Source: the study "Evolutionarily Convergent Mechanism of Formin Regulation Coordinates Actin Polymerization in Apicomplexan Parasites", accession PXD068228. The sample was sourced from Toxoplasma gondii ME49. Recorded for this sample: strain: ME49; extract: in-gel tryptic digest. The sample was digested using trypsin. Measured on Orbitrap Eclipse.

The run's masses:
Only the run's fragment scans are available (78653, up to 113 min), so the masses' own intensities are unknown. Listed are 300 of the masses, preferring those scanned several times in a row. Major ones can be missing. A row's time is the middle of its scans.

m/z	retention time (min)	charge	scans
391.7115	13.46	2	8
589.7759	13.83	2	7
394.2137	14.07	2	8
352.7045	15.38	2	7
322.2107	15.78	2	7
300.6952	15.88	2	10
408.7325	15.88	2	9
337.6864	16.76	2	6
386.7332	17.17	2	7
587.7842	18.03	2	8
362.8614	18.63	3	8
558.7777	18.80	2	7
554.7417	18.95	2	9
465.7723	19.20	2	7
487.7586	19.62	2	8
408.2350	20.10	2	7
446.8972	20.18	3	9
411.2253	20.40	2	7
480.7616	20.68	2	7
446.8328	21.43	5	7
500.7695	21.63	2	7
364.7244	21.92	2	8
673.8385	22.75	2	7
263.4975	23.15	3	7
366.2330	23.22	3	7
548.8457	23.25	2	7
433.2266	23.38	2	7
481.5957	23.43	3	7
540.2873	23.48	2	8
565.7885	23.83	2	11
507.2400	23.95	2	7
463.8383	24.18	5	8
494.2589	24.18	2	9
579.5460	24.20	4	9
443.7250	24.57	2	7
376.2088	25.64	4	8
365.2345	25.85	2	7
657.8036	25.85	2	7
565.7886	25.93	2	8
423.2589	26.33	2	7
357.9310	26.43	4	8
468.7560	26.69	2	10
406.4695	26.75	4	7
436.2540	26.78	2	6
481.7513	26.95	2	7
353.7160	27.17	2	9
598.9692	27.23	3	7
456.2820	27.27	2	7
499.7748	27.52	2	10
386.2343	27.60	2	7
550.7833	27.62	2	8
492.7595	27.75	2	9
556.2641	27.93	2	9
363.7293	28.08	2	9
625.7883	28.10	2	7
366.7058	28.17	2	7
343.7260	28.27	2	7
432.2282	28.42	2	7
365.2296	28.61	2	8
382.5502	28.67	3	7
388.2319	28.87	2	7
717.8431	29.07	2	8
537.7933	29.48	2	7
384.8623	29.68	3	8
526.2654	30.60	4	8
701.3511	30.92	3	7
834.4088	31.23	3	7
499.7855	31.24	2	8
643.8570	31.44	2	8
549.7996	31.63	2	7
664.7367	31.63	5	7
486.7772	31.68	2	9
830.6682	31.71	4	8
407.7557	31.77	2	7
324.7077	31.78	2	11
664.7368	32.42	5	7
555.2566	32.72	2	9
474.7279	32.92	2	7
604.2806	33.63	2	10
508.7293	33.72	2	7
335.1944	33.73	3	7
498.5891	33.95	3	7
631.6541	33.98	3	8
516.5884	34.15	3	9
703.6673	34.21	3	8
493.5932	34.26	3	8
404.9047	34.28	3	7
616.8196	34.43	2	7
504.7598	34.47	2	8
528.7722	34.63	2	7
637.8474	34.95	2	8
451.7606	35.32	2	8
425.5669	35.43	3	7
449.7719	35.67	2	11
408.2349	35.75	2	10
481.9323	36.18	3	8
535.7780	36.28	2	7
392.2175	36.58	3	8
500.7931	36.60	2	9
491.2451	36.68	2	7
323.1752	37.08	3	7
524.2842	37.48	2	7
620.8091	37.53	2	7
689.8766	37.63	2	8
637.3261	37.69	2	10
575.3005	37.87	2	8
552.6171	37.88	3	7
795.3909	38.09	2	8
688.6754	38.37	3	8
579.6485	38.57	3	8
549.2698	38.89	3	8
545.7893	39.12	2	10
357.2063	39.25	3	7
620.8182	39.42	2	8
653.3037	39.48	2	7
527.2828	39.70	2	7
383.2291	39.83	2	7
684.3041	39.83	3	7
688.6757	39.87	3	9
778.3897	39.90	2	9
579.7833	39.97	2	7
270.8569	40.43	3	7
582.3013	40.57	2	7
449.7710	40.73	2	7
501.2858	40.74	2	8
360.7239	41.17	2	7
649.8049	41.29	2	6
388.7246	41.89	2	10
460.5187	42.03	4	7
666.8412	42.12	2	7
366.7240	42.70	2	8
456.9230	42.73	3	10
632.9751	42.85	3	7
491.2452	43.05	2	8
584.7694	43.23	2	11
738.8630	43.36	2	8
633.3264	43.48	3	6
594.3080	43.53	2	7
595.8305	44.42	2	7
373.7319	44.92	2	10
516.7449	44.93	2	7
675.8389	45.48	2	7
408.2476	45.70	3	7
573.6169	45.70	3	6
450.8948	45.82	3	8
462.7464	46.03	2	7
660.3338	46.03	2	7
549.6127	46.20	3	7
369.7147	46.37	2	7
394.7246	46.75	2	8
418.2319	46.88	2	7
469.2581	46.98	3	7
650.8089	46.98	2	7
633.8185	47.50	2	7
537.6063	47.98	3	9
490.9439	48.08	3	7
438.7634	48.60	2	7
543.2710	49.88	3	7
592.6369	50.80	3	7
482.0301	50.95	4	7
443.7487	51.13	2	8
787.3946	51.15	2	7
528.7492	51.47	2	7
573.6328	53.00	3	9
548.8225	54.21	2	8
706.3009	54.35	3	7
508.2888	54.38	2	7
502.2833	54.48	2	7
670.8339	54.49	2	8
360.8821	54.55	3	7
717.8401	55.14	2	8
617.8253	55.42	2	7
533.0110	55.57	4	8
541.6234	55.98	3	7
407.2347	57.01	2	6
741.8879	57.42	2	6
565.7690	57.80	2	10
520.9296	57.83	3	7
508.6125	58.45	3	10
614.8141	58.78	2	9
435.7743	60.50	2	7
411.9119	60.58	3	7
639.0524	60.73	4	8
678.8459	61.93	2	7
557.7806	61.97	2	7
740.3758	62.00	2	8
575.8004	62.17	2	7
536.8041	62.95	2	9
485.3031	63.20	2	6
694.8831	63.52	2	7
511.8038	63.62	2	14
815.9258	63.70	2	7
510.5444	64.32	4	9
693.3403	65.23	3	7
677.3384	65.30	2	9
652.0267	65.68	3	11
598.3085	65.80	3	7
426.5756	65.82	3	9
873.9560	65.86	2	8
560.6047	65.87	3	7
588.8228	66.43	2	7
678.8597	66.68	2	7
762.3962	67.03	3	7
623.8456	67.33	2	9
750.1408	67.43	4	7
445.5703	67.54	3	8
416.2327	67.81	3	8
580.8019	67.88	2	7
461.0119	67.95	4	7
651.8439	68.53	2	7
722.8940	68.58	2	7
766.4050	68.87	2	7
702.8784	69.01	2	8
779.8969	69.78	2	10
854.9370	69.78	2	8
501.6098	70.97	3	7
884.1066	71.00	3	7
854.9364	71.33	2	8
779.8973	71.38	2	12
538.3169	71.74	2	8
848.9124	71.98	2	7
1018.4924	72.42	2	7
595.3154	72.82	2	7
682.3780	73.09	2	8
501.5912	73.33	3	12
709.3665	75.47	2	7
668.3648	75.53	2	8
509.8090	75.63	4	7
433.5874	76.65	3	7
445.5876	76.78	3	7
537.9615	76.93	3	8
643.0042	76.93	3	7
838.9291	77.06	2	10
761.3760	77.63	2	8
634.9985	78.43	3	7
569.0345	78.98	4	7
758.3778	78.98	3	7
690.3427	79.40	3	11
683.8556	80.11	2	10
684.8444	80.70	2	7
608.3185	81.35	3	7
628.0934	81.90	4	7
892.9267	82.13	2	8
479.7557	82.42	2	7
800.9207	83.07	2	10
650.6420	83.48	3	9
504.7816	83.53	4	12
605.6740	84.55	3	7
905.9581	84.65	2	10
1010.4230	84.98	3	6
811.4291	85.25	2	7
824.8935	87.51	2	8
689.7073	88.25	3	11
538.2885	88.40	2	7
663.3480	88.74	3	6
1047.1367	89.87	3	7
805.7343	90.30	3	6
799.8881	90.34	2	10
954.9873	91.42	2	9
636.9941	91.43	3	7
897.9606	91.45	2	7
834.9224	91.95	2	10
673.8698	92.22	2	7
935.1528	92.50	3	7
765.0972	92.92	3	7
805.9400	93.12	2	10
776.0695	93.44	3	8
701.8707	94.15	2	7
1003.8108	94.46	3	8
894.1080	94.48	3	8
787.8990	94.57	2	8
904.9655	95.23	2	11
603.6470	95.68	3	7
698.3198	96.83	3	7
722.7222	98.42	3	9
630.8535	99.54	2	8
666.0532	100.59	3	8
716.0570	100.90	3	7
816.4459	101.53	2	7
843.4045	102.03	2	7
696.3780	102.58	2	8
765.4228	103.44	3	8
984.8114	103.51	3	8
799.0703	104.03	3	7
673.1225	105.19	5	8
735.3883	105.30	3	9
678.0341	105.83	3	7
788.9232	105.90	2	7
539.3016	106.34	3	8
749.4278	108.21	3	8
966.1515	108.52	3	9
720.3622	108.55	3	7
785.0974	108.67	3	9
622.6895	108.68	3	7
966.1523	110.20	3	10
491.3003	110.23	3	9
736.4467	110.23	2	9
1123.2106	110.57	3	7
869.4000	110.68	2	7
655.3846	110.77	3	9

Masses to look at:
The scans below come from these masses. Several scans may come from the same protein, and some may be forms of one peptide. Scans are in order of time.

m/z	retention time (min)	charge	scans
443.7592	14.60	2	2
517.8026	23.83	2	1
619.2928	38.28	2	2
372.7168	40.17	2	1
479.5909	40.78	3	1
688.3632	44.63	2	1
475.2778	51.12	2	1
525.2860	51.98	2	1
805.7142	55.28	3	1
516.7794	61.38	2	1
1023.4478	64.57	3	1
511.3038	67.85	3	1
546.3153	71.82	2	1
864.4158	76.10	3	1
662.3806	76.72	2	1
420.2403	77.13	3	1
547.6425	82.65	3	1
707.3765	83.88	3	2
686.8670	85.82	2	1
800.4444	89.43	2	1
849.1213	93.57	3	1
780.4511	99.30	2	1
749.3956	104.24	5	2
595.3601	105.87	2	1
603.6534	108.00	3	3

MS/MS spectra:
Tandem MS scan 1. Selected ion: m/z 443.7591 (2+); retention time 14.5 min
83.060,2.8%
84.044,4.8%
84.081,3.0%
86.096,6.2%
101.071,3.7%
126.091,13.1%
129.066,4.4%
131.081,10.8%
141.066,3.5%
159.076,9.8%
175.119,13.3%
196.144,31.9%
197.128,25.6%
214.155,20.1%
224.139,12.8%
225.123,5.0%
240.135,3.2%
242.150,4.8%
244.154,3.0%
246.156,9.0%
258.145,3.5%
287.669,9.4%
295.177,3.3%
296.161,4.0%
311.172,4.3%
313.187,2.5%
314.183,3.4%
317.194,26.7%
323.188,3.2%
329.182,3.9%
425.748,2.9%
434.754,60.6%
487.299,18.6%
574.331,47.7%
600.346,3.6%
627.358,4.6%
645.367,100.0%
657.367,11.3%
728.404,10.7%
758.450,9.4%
ID: QLAEAAKR
Estimated confidence: 0.98
From: HECT-type E3 ubiquitin transferase (TGME49_295710, S8GV37)
Ions assigned: [(645.37, "y6"), (434.75, "parent-H2O²⁺"), (574.33, "y5"), (214.16, "a2"), (175.12, "y1"), (224.14, "b2-H2O"), (287.67, "y5²⁺"), (758.45, "y7"), (86.10, "imm L/I"), (225.12, "b2-NH3"), (84.04, "imm E-H2O"), (242.15, "b2"), (627.36, "y6-H2O"), (296.16, "b3-NH3"), (101.07, "a1"), (314.18, "y6-H2O²⁺"), (295.18, "b3-H2O"), (323.19, "y6²⁺"), (84.08, "imm K-NH3"), (313.19, "b3")]

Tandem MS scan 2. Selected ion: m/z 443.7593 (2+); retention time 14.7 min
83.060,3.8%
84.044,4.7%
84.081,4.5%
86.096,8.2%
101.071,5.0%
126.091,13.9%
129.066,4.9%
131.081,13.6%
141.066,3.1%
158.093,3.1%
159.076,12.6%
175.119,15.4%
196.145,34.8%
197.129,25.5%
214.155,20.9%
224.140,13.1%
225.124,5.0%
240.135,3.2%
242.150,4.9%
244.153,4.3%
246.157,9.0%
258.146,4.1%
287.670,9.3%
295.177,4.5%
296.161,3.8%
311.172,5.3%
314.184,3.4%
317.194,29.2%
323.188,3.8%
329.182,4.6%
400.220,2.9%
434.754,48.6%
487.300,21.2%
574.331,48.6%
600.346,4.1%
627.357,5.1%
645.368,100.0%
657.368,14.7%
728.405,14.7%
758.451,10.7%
Same precursor as scan 1 and at about the same time. Shared peaks include scan 1's b2, y1, y5, y5²⁺, y6, y6²⁺ and y7.
ID: QLAEAAKR
Estimated confidence: 0.99
From: HECT-type E3 ubiquitin transferase (TGME49_295710, S8GV37)
Ions assigned: [(645.37, "y6"), (434.75, "parent-H2O²⁺"), (574.33, "y5"), (214.16, "a2"), (175.12, "y1"), (224.14, "b2-H2O"), (758.45, "y7"), (287.67, "y5²⁺"), (86.10, "imm L/I"), (627.36, "y6-H2O"), (225.12, "b2-NH3"), (101.07, "a1"), (242.15, "b2"), (84.04, "imm E-H2O"), (295.18, "b3-H2O"), (84.08, "imm K-NH3"), (323.19, "y6²⁺"), (296.16, "b3-NH3"), (314.18, "y6-H2O²⁺"), (158.09, "y1-NH3"), (400.22, "internal-EAAK")]

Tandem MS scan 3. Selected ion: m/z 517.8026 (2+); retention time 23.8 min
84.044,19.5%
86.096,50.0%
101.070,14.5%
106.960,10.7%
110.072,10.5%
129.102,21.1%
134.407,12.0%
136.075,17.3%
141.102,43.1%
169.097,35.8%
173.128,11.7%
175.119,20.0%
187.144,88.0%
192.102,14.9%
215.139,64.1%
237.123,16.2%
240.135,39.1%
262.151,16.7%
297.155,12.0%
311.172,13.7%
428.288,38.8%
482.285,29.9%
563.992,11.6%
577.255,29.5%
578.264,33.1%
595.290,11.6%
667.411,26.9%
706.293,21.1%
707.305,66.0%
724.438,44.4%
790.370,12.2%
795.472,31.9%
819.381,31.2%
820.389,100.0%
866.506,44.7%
ID: APAAGPAAPLAK
Estimated confidence: 0.99
From: HECT-type E3 ubiquitin transferase (TGME49_295710, S8GV37)
Ions assigned: [(86.10, "imm L/I"), (866.51, "y10"), (724.44, "y8"), (141.10, "a2"), (240.14, "b3"), (428.29, "y4"), (169.10, "b2"), (795.47, "y9"), (482.29, "y11²⁺"), (667.41, "y7"), (129.10, "y1-H2O"), (311.17, "b4"), (297.16, "internal-PAAG")]

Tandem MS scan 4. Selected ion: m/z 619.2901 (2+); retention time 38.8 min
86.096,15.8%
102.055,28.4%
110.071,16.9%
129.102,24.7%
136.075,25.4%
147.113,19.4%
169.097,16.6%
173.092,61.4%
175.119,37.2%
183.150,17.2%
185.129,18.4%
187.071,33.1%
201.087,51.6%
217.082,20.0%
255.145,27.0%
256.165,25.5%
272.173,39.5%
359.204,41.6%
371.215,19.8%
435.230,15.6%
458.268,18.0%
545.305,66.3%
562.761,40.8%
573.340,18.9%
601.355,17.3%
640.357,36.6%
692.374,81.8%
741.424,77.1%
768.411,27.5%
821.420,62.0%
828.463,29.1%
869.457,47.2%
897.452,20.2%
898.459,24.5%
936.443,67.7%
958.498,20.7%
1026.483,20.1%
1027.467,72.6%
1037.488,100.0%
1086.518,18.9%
ID: AETDEFSVSPR
Estimated confidence: 0.99
From: HECT-type E3 ubiquitin transferase (TGME49_295710, S8GV37)
Ions assigned: [(1037.49, "y9"), (692.37, "y6"), (936.44, "y8"), (545.31, "y5"), (821.42, "y7"), (173.09, "a2"), (201.09, "b2"), (359.20, "y3"), (272.17, "y2"), (175.12, "y1"), (102.06, "imm E"), (255.15, "y2-NH3"), (217.08, "internal-TD"), (458.27, "y4")]

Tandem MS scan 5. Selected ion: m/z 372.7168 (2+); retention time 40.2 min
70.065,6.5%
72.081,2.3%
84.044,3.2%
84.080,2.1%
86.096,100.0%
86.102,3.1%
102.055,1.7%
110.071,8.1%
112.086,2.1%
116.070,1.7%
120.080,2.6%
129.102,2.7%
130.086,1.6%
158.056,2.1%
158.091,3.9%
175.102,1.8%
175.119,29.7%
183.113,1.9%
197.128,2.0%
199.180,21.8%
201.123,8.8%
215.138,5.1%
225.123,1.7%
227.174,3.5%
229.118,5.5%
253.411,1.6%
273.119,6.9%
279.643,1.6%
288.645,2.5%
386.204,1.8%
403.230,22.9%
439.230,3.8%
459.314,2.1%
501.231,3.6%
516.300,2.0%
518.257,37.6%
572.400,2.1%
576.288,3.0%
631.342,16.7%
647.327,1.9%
ID: no confident match

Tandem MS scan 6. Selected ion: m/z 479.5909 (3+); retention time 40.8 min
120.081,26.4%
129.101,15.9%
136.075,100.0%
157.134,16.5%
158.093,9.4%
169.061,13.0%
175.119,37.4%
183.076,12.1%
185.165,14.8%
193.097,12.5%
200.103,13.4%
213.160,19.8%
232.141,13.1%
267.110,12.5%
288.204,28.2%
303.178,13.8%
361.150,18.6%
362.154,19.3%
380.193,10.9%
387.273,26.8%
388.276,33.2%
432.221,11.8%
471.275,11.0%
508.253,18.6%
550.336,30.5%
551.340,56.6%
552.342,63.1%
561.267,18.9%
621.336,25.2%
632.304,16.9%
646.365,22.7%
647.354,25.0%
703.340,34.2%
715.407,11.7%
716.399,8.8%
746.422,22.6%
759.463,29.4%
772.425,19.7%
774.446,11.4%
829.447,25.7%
ID: EHIQLLAAEEQR
Estimated confidence: 0.90
From: HECT-type E3 ubiquitin transferase (TGME49_295710, S8GV37)
Ions assigned: [(175.12, "y1"), (703.34, "y6"), (621.34, "b5"), (561.27, "y4"), (508.25, "b4"), (632.30, "y5"), (303.18, "y2"), (267.11, "b2"), (432.22, "y3"), (380.19, "b3"), (158.09, "y1-NH3")]

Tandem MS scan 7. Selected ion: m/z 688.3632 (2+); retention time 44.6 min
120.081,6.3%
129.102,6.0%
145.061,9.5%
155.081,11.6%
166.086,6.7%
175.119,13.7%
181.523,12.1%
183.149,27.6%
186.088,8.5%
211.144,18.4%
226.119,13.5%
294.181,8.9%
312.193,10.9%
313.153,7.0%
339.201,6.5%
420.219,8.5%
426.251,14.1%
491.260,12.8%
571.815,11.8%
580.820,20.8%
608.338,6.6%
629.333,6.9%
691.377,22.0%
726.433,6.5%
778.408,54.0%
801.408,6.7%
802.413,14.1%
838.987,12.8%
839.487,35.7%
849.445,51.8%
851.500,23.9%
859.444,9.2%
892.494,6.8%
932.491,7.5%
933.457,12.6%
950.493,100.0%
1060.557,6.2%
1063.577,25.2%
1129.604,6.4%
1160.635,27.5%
ID: SGAPLTASSLASASR
Estimated confidence: 0.99
From: HECT-type E3 ubiquitin transferase (TGME49_295710, S8GV37)
Ions assigned: [(950.49, "y10"), (778.41, "y8"), (849.45, "y9"), (183.15, "internal-PL-CO"), (1160.64, "y12"), (1063.58, "y11"), (691.38, "y7"), (580.82, "y12²⁺"), (211.14, "internal-PL"), (175.12, "y1"), (226.12, "internal-GAP"), (491.26, "y5"), (933.46, "y10-NH3"), (571.82, "y12-H2O²⁺"), (312.19, "internal-PLT"), (145.06, "b2"), (294.18, "internal-PLT-H2O"), (420.22, "y4"), (932.49, "y10-H2O"), (313.15, "b4")]

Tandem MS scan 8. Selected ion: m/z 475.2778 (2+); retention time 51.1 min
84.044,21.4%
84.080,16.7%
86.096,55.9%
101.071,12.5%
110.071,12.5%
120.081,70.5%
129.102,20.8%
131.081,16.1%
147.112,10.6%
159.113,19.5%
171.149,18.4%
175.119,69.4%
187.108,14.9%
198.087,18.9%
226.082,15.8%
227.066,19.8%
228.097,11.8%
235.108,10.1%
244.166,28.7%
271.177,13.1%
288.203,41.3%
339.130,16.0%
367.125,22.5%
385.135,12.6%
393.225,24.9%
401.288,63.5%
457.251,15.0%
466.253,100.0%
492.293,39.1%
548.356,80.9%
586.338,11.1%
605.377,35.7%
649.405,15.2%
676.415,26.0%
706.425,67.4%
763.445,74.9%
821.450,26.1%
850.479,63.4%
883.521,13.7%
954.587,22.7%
ID: VSSALVAFR
Estimated confidence: 0.99
From: HECT-type E3 ubiquitin transferase (TGME49_295710, S8GV37)
Ions assigned: [(763.45, "y7"), (120.08, "imm F"), (175.12, "y1"), (850.48, "y8"), (86.10, "imm L/I"), (492.29, "y4"), (605.38, "y5"), (676.42, "y6"), (393.23, "y3"), (159.11, "a2"), (187.11, "b2")]
Further peaks fit a co-eluting peptide: QDGTFLLR, 2+, precursor 475.26. Ions: y2 288.20, y3 401.29, y4 548.36, y5 649.41, y6 706.43, y7 821.45

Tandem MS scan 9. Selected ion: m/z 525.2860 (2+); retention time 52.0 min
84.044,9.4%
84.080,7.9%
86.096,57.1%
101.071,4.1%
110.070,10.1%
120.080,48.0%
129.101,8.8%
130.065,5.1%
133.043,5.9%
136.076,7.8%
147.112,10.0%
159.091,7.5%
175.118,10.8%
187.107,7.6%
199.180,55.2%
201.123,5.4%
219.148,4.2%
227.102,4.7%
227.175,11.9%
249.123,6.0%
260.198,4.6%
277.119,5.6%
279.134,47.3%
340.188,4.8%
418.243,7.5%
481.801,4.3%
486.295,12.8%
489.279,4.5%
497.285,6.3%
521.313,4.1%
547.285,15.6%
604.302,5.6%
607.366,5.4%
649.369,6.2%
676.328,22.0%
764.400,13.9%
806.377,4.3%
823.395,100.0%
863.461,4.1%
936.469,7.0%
ID: LIFEESGVR
Estimated confidence: 0.99
From: ATP-dependent hsl protease ATP-binding subunit hslU, putative (TGME49_210730, A0A125YG24)
Ions assigned: [(823.40, "y7"), (86.10, "imm L/I"), (199.18, "a2"), (120.08, "imm F"), (676.33, "y6"), (547.29, "y5"), (227.18, "b2"), (175.12, "y1"), (84.04, "imm E-H2O"), (418.24, "y4"), (936.47, "y8"), (249.12, "internal-FE-CO"), (277.12, "internal-FE"), (806.38, "y7-NH3")]

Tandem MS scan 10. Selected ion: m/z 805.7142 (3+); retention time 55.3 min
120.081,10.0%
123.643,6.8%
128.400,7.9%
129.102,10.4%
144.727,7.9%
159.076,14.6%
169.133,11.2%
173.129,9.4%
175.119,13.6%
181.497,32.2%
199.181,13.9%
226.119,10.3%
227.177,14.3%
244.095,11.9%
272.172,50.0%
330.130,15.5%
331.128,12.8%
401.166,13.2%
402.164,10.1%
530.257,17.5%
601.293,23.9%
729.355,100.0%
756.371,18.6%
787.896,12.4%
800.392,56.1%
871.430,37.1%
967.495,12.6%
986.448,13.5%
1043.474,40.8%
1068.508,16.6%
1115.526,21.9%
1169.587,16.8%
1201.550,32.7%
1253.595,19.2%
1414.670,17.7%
ID: LLAEETGGEGTGVSAGDAAGAAEEPR
Estimated confidence: 0.90
From: HECT-type E3 ubiquitin transferase (TGME49_295710, S8GV37)
Ions assigned: [(729.36, "y7"), (800.39, "y8"), (272.17, "y2"), (1043.47, "y11"), (871.43, "y9"), (1201.55, "y13"), (601.29, "y5"), (1115.53, "b12"), (530.26, "y4"), (330.13, "internal-AEE"), (159.08, "internal-TG"), (227.18, "b2"), (199.18, "a2"), (175.12, "y1"), (986.45, "y10"), (401.17, "internal-AAEE"), (331.13, "internal-SAGD"), (244.10, "internal-GGE")]

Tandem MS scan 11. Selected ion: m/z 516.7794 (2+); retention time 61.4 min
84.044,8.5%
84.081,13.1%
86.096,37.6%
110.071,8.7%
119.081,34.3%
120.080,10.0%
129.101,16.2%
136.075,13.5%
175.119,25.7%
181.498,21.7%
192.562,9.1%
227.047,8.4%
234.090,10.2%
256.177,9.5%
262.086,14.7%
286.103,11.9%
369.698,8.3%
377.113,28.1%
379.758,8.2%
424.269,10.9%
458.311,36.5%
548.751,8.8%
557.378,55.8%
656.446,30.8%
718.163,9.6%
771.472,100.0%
ID: TC(+57.02)DVVGLLR
Estimated confidence: 0.99
From: HECT-type E3 ubiquitin transferase (TGME49_295710, S8GV37)
Ions assigned: [(771.47, "y7"), (557.38, "y5"), (86.10, "imm L/I"), (458.31, "y4"), (656.45, "y6"), (377.11, "b3"), (175.12, "y1"), (262.09, "b2"), (234.09, "a2")]

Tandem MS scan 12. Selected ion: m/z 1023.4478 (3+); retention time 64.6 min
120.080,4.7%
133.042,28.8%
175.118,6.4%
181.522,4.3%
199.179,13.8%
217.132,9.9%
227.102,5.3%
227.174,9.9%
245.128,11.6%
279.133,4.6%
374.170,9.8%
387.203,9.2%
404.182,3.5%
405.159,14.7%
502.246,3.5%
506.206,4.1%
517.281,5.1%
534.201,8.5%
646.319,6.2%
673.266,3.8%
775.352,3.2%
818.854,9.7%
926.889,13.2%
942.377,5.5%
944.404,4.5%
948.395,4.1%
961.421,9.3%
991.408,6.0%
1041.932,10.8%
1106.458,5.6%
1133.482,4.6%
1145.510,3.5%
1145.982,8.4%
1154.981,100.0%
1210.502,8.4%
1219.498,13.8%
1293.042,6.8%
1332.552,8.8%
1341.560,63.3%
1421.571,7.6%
ID: LLC(+57.02)PFEPETESESEASTAEGEEEGRER
Estimated confidence: 0.99
From: HECT-type E3 ubiquitin transferase (TGME49_295710, S8GV37)
Ions assigned: [(1154.98, "y21²⁺"), (1341.56, "y24²⁺"), (133.04, "imm C(cam)"), (405.16, "internal-C(+57.02)PF"), (199.18, "a2"), (1219.50, "y22²⁺"), (926.89, "y17²⁺"), (245.13, "internal-PF"), (1041.93, "y19²⁺"), (227.17, "b2"), (217.13, "internal-PF-CO"), (374.17, "internal-PFE"), (818.85, "y15²⁺"), (961.42, "y8"), (387.20, "b3"), (1332.55, "y12-NH3"), (534.20, "internal-C(+57.02)PFE"), (1210.50, "y22-H2O²⁺"), (1145.98, "y21-H2O²⁺"), (1421.57, "y25²⁺"), (1293.04, "y23²⁺"), (175.12, "y1"), (646.32, "y5"), (991.41, "y18²⁺"), (1106.46, "y20²⁺"), (227.10, "internal-EP"), (517.28, "y4"), (120.08, "imm F"), (944.40, "y8-NH3"), (673.27, "internal-PETESE")]

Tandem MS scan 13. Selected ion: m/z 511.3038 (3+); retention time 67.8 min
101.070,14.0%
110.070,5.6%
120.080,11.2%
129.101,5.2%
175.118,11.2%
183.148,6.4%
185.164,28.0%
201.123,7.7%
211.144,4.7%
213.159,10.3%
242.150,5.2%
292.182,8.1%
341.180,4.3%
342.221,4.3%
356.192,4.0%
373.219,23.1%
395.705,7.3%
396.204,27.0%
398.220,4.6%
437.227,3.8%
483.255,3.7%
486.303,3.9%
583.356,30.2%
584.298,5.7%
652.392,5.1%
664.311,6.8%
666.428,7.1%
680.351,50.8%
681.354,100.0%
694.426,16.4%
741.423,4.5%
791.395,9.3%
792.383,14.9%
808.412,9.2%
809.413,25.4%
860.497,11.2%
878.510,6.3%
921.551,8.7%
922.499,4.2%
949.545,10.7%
ID: DLLRPVPSAPLPTR
Estimated confidence: 0.99
From: HECT-type E3 ubiquitin transferase (TGME49_295710, S8GV37)
Ions assigned: [(583.36, "y5"), (373.22, "y3"), (694.43, "b6"), (175.12, "y1"), (860.50, "b8-H2O"), (949.55, "b9"), (921.55, "a9"), (292.18, "y5²⁺"), (201.12, "a2"), (666.43, "a6"), (878.51, "b8"), (652.39, "y12²⁺"), (741.42, "y7"), (356.19, "y3-NH3"), (486.30, "y4")]

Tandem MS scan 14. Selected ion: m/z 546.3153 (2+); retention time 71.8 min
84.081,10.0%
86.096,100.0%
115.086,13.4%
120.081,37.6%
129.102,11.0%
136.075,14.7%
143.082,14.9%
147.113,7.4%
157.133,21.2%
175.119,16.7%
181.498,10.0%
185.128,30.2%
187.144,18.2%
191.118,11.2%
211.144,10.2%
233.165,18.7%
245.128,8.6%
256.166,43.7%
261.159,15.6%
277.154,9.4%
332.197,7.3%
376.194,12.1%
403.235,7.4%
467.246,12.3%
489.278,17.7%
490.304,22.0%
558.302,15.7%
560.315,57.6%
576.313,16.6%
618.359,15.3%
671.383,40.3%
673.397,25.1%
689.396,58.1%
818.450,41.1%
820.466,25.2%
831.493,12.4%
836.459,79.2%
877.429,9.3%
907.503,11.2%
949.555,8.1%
ID: LAAFAGAPFVK
Estimated confidence: 0.99
From: ATP-dependent hsl protease ATP-binding subunit hslU, putative (TGME49_210730, A0A125YG24)
Ions assigned: [(86.10, "imm L/I"), (836.46, "y8"), (689.40, "y7"), (256.17, "b3"), (120.08, "imm F"), (185.13, "b2"), (490.30, "y4"), (157.13, "a2"), (618.36, "y6"), (143.08, "internal-AA"), (115.09, "internal-AA-CO"), (907.50, "y9"), (129.10, "y1-H2O"), (84.08, "imm K-NH3"), (245.13, "internal-PF"), (147.11, "y1"), (403.24, "b4")]

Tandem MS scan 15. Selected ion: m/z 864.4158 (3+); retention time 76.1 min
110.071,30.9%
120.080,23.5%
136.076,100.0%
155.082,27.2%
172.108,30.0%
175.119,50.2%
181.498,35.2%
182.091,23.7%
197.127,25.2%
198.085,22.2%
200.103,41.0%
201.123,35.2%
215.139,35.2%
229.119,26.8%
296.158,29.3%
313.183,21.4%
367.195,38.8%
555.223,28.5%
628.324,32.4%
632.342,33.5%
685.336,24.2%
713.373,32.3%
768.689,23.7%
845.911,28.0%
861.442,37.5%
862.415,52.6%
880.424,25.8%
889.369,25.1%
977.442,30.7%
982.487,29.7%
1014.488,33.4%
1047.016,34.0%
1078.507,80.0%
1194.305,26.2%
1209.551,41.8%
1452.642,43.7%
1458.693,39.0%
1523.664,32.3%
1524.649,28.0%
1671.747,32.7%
ID: QAIAAVTEHFANEMTDTETVQER
Estimated confidence: 0.90
From: ATP-dependent hsl protease ATP-binding subunit hslU, putative (TGME49_210730, A0A125YG24)
Ions assigned: [(1078.51, "y9"), (862.42, "y7"), (175.12, "y1"), (1452.64, "y12"), (1209.55, "y10"), (200.10, "b2"), (367.20, "b4-NH3"), (201.12, "internal-VT"), (632.34, "y5"), (1523.66, "y13"), (110.07, "imm H"), (977.44, "y8"), (172.11, "a2"), (296.16, "b3-NH3"), (182.09, "b2-H2O"), (120.08, "imm F"), (313.18, "b3")]

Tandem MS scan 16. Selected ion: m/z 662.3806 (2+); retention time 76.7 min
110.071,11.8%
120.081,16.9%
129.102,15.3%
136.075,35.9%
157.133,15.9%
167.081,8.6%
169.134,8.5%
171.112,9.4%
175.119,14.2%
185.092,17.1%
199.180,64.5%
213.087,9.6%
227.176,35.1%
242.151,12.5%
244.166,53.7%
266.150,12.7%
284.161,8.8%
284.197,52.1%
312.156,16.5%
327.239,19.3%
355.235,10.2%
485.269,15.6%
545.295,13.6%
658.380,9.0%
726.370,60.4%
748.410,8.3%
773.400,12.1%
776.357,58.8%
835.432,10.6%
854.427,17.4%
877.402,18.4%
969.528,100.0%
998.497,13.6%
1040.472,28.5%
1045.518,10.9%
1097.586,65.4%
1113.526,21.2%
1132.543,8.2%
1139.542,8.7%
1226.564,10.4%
ID: LLGAPVDLSVDPK
Estimated confidence: 0.99
From: HECT-type E3 ubiquitin transferase (TGME49_295710, S8GV37)
Ions assigned: [(969.53, "y9"), (1097.59, "y11"), (199.18, "a2"), (244.17, "y2"), (284.20, "b3"), (227.18, "b2"), (327.24, "a4"), (185.09, "internal-DP-CO"), (312.16, "internal-PVD"), (485.27, "y9²⁺"), (129.10, "y1-H2O"), (545.30, "y5"), (242.15, "internal-LGA"), (773.40, "y7"), (355.24, "b4"), (213.09, "internal-DP"), (171.11, "internal-LG"), (658.38, "y6")]

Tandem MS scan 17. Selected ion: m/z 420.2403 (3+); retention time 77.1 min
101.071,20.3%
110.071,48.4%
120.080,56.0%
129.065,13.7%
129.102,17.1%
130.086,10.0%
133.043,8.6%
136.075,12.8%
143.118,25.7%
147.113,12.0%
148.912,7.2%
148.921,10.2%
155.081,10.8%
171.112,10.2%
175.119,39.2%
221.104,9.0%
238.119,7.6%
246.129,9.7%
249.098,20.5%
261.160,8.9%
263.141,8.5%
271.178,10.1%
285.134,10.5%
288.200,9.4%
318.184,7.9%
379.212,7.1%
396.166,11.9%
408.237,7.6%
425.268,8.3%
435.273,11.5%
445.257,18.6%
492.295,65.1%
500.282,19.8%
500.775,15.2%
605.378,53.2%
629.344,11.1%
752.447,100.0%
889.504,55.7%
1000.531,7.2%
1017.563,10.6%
ID: AGLQHFLGFIR
Estimated confidence: 0.99
From: HECT-type E3 ubiquitin transferase (TGME49_295710, S8GV37)
Ions assigned: [(752.45, "y6"), (492.30, "y4"), (120.08, "imm F"), (889.50, "y7"), (605.38, "y5"), (110.07, "imm H"), (175.12, "y1"), (143.12, "internal-GL-CO"), (101.07, "a2"), (445.26, "y7²⁺"), (500.78, "y8-NH3²⁺"), (129.07, "b2"), (435.27, "y3"), (1017.56, "y8"), (285.13, "internal-HF"), (171.11, "internal-GL"), (271.18, "y2-NH3"), (288.20, "y2"), (261.16, "internal-FL"), (318.18, "internal-FLG"), (1000.53, "y8-NH3"), (379.21, "internal-LQH")]

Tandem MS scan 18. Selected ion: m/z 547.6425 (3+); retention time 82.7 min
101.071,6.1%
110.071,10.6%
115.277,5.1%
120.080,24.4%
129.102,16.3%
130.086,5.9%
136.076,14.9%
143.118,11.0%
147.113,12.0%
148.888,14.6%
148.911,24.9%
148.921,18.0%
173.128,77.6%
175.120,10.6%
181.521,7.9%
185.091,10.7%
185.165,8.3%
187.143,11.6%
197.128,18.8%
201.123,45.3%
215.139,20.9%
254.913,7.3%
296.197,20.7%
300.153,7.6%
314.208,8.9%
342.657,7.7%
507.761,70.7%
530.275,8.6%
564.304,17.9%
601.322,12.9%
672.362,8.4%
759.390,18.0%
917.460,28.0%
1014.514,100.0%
ID: SLLTVLPSASAAFAHR
Estimated confidence: 0.99
From: HECT-type E3 ubiquitin transferase (TGME49_295710, S8GV37)
Ions assigned: [(1014.51, "y10"), (173.13, "a2"), (507.76, "y10²⁺"), (201.12, "b2"), (917.46, "y9"), (120.08, "imm F"), (215.14, "internal-LT"), (296.20, "b3-H2O"), (197.13, "internal-LT-H2O"), (759.39, "y7"), (564.30, "y11²⁺"), (601.32, "y5"), (187.14, "internal-LT-CO"), (185.09, "internal-PS"), (110.07, "imm H"), (175.12, "y1"), (314.21, "b3"), (672.36, "y6")]

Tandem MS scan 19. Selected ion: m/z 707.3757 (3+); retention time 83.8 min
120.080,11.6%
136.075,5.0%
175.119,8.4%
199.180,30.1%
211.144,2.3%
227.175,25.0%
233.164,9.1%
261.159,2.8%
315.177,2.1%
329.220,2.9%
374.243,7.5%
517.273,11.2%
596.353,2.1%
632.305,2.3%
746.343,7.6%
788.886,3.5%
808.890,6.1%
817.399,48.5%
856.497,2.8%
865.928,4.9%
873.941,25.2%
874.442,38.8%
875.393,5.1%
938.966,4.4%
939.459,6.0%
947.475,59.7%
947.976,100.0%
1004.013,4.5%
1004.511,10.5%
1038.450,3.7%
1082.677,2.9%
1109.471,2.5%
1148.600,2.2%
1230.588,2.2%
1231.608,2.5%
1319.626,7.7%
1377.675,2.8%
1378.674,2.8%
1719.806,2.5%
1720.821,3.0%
ID: LLFLGTRPLAYENDLNDR
Estimated confidence: 0.99
From: Transmembrane protein (TGME49_216720, A0A125YMF1)
Ions assigned: [(947.98, "y16²⁺ isotope"), (947.48, "y16²⁺"), (817.40, "y14²⁺"), (874.44, "y15²⁺ isotope"), (199.18, "a2"), (873.94, "y15²⁺"), (227.18, "b2"), (120.08, "imm F"), (517.27, "y4"), (1004.51, "y17²⁺ isotope"), (233.16, "internal-LF-CO"), (175.12, "y1"), (1319.63, "y11"), (746.34, "y6"), (374.24, "b3"), (808.89, "y14-NH3²⁺"), (939.46, "y16-NH3²⁺ isotope"), (875.39, "y7"), (136.08, "imm Y"), (1004.01, "y17²⁺"), (938.97, "y16-NH3²⁺"), (1038.45, "y8"), (788.89, "y13²⁺"), (1082.68, "b10"), (261.16, "internal-LF"), (1109.47, "y9"), (211.14, "internal-PL"), (632.31, "y5"), (315.18, "internal-GTR")]

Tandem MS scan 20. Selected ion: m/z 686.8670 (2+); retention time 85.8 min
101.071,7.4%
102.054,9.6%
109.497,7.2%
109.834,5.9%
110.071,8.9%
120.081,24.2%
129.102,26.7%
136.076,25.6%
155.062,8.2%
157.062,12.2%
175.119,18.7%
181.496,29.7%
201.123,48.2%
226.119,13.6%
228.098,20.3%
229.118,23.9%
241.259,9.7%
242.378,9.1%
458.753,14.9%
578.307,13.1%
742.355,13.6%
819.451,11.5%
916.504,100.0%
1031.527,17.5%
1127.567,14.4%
ID: DLLDPQLAAFNR
Estimated confidence: 0.99
From: HECT-type E3 ubiquitin transferase (TGME49_295710, S8GV37)
Ions assigned: [(916.50, "y8"), (201.12, "a2"), (120.08, "imm F"), (229.12, "b2"), (175.12, "y1"), (1031.53, "y9"), (458.75, "y8²⁺"), (226.12, "internal-PQ"), (578.31, "y5"), (819.45, "y7"), (101.07, "imm Q")]

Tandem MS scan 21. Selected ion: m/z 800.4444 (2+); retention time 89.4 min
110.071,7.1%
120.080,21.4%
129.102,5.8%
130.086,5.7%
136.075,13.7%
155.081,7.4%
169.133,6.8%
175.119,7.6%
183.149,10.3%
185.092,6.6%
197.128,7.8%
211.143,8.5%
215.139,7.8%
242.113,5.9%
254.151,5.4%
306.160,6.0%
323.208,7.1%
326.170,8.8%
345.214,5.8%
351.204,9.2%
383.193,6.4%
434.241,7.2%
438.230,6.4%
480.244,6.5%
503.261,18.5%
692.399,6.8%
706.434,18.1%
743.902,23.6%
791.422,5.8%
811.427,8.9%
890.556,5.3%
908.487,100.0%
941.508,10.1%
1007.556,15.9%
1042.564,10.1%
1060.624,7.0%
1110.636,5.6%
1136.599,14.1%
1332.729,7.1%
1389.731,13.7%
ID: LPGPVEVPPLYGSFK
Estimated confidence: 0.99
From: Transmembrane protein (TGME49_216720, A0A125YMF1)
Ions assigned: [(908.49, "y8"), (743.90, "y14²⁺"), (120.08, "imm F"), (1007.56, "y9"), (1136.60, "y10"), (136.08, "imm Y"), (1389.73, "y13"), (183.15, "a2"), (351.20, "internal-PGPV"), (811.43, "y7"), (326.17, "internal-PVE"), (211.14, "b2"), (197.13, "internal-PV"), (155.08, "internal-PG"), (1332.73, "y12"), (169.13, "internal-PV-CO"), (692.40, "b7"), (480.24, "internal-PGPVE"), (383.19, "internal-GPVE"), (438.23, "y4"), (129.10, "y1-H2O"), (130.09, "y1-NH3"), (254.15, "internal-GPV")]

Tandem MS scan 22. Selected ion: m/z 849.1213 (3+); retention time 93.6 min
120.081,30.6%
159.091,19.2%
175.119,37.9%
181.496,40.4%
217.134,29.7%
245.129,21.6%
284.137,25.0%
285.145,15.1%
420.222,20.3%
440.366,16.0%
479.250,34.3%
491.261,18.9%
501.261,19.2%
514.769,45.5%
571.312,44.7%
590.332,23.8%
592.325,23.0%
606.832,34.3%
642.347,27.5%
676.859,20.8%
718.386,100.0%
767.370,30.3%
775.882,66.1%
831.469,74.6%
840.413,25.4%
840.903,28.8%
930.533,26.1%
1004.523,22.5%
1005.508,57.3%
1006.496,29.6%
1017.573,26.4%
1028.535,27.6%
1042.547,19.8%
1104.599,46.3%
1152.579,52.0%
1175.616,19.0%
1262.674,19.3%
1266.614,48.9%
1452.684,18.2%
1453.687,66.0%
ID: AAAAGHLPGGPGALAASASSVLGAVAGSTR
Estimated confidence: 0.99
From: HECT-type E3 ubiquitin transferase (TGME49_295710, S8GV37)
Ions assigned: [(718.39, "y8"), (831.47, "y9"), (1104.60, "y12"), (514.77, "b13²⁺"), (571.31, "b14²⁺"), (175.12, "y1"), (479.25, "b12²⁺"), (606.83, "b15²⁺"), (1028.54, "b13"), (642.35, "b16²⁺"), (1017.57, "y11"), (930.53, "y10"), (590.33, "y6"), (592.33, "b7"), (676.86, "b17-H2O²⁺"), (420.22, "y4"), (1262.67, "y14"), (491.26, "y5")]

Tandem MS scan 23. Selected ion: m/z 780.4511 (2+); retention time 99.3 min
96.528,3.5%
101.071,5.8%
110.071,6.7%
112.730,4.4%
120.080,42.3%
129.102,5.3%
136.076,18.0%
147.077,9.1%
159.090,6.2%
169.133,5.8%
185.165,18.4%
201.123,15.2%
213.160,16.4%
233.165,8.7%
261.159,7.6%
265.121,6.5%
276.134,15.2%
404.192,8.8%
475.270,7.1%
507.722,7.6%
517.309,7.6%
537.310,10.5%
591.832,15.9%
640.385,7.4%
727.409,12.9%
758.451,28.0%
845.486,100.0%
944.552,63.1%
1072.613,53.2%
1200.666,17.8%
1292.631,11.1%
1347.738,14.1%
ID: VLFQQVSGALASLAR
Estimated confidence: 0.99
From: HECT-type E3 ubiquitin transferase (TGME49_295710, S8GV37)
Ions assigned: [(845.49, "y9"), (944.55, "y10"), (1072.61, "y11"), (120.08, "imm F"), (758.45, "y8"), (185.17, "a2"), (1200.67, "y12"), (213.16, "b2"), (591.83, "y12-H2O²⁺"), (201.12, "internal-SL"), (276.13, "internal-FQ"), (1347.74, "y13"), (404.19, "internal-FQQ"), (233.17, "internal-LF-CO"), (517.31, "y5"), (261.16, "internal-LF"), (101.07, "imm Q")]

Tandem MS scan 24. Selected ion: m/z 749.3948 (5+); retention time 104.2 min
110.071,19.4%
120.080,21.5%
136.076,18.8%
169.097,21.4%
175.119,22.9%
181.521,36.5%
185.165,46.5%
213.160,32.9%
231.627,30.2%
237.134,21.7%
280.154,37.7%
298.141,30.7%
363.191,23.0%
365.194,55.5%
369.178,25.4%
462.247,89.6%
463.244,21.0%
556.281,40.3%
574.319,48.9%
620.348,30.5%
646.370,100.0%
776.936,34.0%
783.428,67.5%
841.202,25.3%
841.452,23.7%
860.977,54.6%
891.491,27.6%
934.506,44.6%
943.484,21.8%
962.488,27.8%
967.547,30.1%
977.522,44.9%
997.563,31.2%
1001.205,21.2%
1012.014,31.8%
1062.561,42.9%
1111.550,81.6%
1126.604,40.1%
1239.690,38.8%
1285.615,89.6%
ID: VHGAPPPSAEEEENLRPLVPAEAILETLHPFVQR
Estimated confidence: 0.90
From: HECT-type E3 ubiquitin transferase (TGME49_295710, S8GV37)
Ions assigned: [(646.37, "y5"), (462.25, "b5"), (783.43, "y6"), (365.19, "b4"), (860.98, "y15²⁺"), (574.32, "y15³⁺"), (185.17, "internal-LV-CO"), (1126.60, "y9"), (1239.69, "y10"), (280.15, "b6²⁺"), (776.94, "y13²⁺"), (213.16, "internal-LV"), (1012.01, "b19²⁺"), (997.56, "y8"), (298.14, "internal-PAE"), (620.35, "y10²⁺"), (231.63, "b5²⁺"), (962.49, "b18²⁺"), (369.18, "internal-PAEA"), (363.19, "b8-H2O²⁺"), (175.12, "y1"), (237.13, "b2"), (120.08, "imm F"), (169.10, "internal-AP"), (110.07, "imm H")]

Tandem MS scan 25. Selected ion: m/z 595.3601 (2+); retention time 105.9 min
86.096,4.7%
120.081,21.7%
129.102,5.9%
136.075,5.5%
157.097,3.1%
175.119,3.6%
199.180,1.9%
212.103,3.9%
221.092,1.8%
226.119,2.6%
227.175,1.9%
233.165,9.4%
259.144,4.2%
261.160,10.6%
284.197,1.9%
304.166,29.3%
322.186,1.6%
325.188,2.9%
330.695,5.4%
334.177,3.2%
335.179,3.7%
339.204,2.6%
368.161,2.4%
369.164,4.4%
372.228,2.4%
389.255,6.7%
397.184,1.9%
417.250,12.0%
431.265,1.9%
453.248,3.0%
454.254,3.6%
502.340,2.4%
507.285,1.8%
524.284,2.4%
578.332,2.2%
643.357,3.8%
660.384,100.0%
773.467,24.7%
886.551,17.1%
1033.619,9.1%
ID: GVFLIPQLFR
Estimated confidence: 0.99
From: HECT-type E3 ubiquitin transferase (TGME49_295710, S8GV37)
Ions assigned: [(660.38, "y5"), (304.17, "b3"), (773.47, "y6"), (120.08, "imm F"), (886.55, "y7"), (417.25, "b4"), (261.16, "internal-FL"), (233.17, "internal-FL-CO"), (1033.62, "y8"), (389.26, "a4"), (129.10, "a2"), (330.70, "y5²⁺"), (86.10, "imm L/I"), (643.36, "y5-NH3"), (175.12, "y1"), (157.10, "b2"), (226.12, "internal-PQ"), (339.20, "internal-IPQ"), (199.18, "internal-LI-CO"), (227.18, "internal-LI"), (322.19, "y2")]

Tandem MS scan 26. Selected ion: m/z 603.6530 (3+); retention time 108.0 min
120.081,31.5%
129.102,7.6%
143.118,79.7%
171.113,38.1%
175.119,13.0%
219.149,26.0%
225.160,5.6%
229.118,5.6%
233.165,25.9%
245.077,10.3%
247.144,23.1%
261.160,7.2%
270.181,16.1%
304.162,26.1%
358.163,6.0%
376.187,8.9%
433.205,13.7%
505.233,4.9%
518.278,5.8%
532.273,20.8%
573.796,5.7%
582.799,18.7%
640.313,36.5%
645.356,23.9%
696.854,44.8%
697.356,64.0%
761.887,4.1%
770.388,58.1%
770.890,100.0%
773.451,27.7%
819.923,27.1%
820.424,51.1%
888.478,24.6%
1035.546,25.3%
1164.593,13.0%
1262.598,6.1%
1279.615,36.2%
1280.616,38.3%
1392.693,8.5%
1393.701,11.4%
ID: GIVFIDEFDKLVEER
Estimated confidence: 0.99
From: ATP-dependent hsl protease ATP-binding subunit hslU, putative (TGME49_210730, A0A125YG24)
Ions assigned: [(770.89, "y12²⁺ isotope"), (143.12, "a2"), (697.36, "y11²⁺ isotope"), (770.39, "y12²⁺"), (820.42, "y13²⁺ isotope"), (696.85, "y11²⁺"), (1280.62, "y10 isotope"), (171.11, "b2"), (640.31, "y10²⁺"), (1279.62, "y10"), (120.08, "imm F"), (773.45, "y6"), (819.92, "y13²⁺"), (304.16, "y2"), (219.15, "internal-VF-CO"), (233.17, "internal-FI-CO"), (1035.55, "y8"), (888.48, "y7"), (645.36, "b6"), (247.14, "internal-VF"), (532.27, "y4"), (582.80, "b10²⁺"), (270.18, "b3"), (433.21, "y3"), (175.12, "y1"), (1164.59, "b10"), (1393.70, "y11 isotope"), (245.08, "internal-DE"), (376.19, "internal-FID"), (1392.69, "y11"), (261.16, "internal-FI"), (1262.60, "y10-NH3"), (358.16, "internal-IDE"), (518.28, "y8²⁺"), (573.80, "b10-H2O²⁺"), (229.12, "internal-ID"), (505.23, "internal-FIDE")]

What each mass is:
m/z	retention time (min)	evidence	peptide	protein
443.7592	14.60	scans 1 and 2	QLAEAAKR	HECT-type E3 ubiquitin transferase (S8GV37)
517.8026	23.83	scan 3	APAAGPAAPLAK	HECT-type E3 ubiquitin transferase (S8GV37)
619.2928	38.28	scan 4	AETDEFSVSPR	HECT-type E3 ubiquitin transferase (S8GV37)
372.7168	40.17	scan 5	not assigned	-
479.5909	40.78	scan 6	EHIQLLAAEEQR	HECT-type E3 ubiquitin transferase (S8GV37)
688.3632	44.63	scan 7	SGAPLTASSLASASR	HECT-type E3 ubiquitin transferase (S8GV37)
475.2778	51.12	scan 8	VSSALVAFR	HECT-type E3 ubiquitin transferase (S8GV37)
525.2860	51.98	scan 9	LIFEESGVR	ATP-dependent hsl protease ATP-binding subunit hslU, putative (A0A125YG24)
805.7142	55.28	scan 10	LLAEETGGEGTGVSAGDAAGAAEEPR	HECT-type E3 ubiquitin transferase (S8GV37)
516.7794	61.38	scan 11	TC(+57.02)DVVGLLR	HECT-type E3 ubiquitin transferase (S8GV37)
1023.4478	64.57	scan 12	LLC(+57.02)PFEPETESESEASTAEGEEEGRER	HECT-type E3 ubiquitin transferase (S8GV37)
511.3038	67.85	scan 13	DLLRPVPSAPLPTR	HECT-type E3 ubiquitin transferase (S8GV37)
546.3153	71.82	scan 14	LAAFAGAPFVK	ATP-dependent hsl protease ATP-binding subunit hslU, putative (A0A125YG24)
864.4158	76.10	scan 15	QAIAAVTEHFANEMTDTETVQER	ATP-dependent hsl protease ATP-binding subunit hslU, putative (A0A125YG24)
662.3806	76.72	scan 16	LLGAPVDLSVDPK	HECT-type E3 ubiquitin transferase (S8GV37)
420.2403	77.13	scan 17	AGLQHFLGFIR	HECT-type E3 ubiquitin transferase (S8GV37)
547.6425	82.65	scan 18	SLLTVLPSASAAFAHR	HECT-type E3 ubiquitin transferase (S8GV37)
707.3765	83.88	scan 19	LLFLGTRPLAYENDLNDR	Transmembrane protein (A0A125YMF1)
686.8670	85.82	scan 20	DLLDPQLAAFNR	HECT-type E3 ubiquitin transferase (S8GV37)
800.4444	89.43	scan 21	LPGPVEVPPLYGSFK	Transmembrane protein (A0A125YMF1)
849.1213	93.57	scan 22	AAAAGHLPGGPGALAASASSVLGAVAGSTR	HECT-type E3 ubiquitin transferase (S8GV37)
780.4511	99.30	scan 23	VLFQQVSGALASLAR	HECT-type E3 ubiquitin transferase (S8GV37)
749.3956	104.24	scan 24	VHGAPPPSAEEEENLRPLVPAEAILETLHPFVQR	HECT-type E3 ubiquitin transferase (S8GV37)
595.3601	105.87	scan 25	GVFLIPQLFR	HECT-type E3 ubiquitin transferase (S8GV37)
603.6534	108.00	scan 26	GIVFIDEFDKLVEER	ATP-dependent hsl protease ATP-binding subunit hslU, putative (A0A125YG24)

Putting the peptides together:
- Scans 1, 2, 3, 4, 6, 7, 8, 10, 11, 12, 13, 16, 17, 18, 20, 22, 23, 24 and 25: 18 peptides of HECT-type E3 ubiquitin transferase (TGME49_295710, S8GV37). These scans cover residues 267-277, 1544-1551, 1654-1694, 2076-2084, 2583-2608, 2672-2684, 2919-2930, 3001-3010, 3380-3394, 3532-3565, 4278-4292, 4331-4342, 4394-4423, 6040-6050, 6625-6640, 7269-7280 and 7429-7437 of its 8096 residues.
- Scans 9, 14, 15 and 26: 4 peptides of ATP-dependent hsl protease ATP-binding subunit hslU, putative (TGME49_210730, A0A125YG24). These scans cover residues 245-255, 446-468, 477-491 and 595-603 of its 672 residues.
- Scans 19 and 21: 2 peptides of Transmembrane protein (TGME49_216720, A0A125YMF1). These scans cover residues 64-78 and 97-114 of its 183 residues.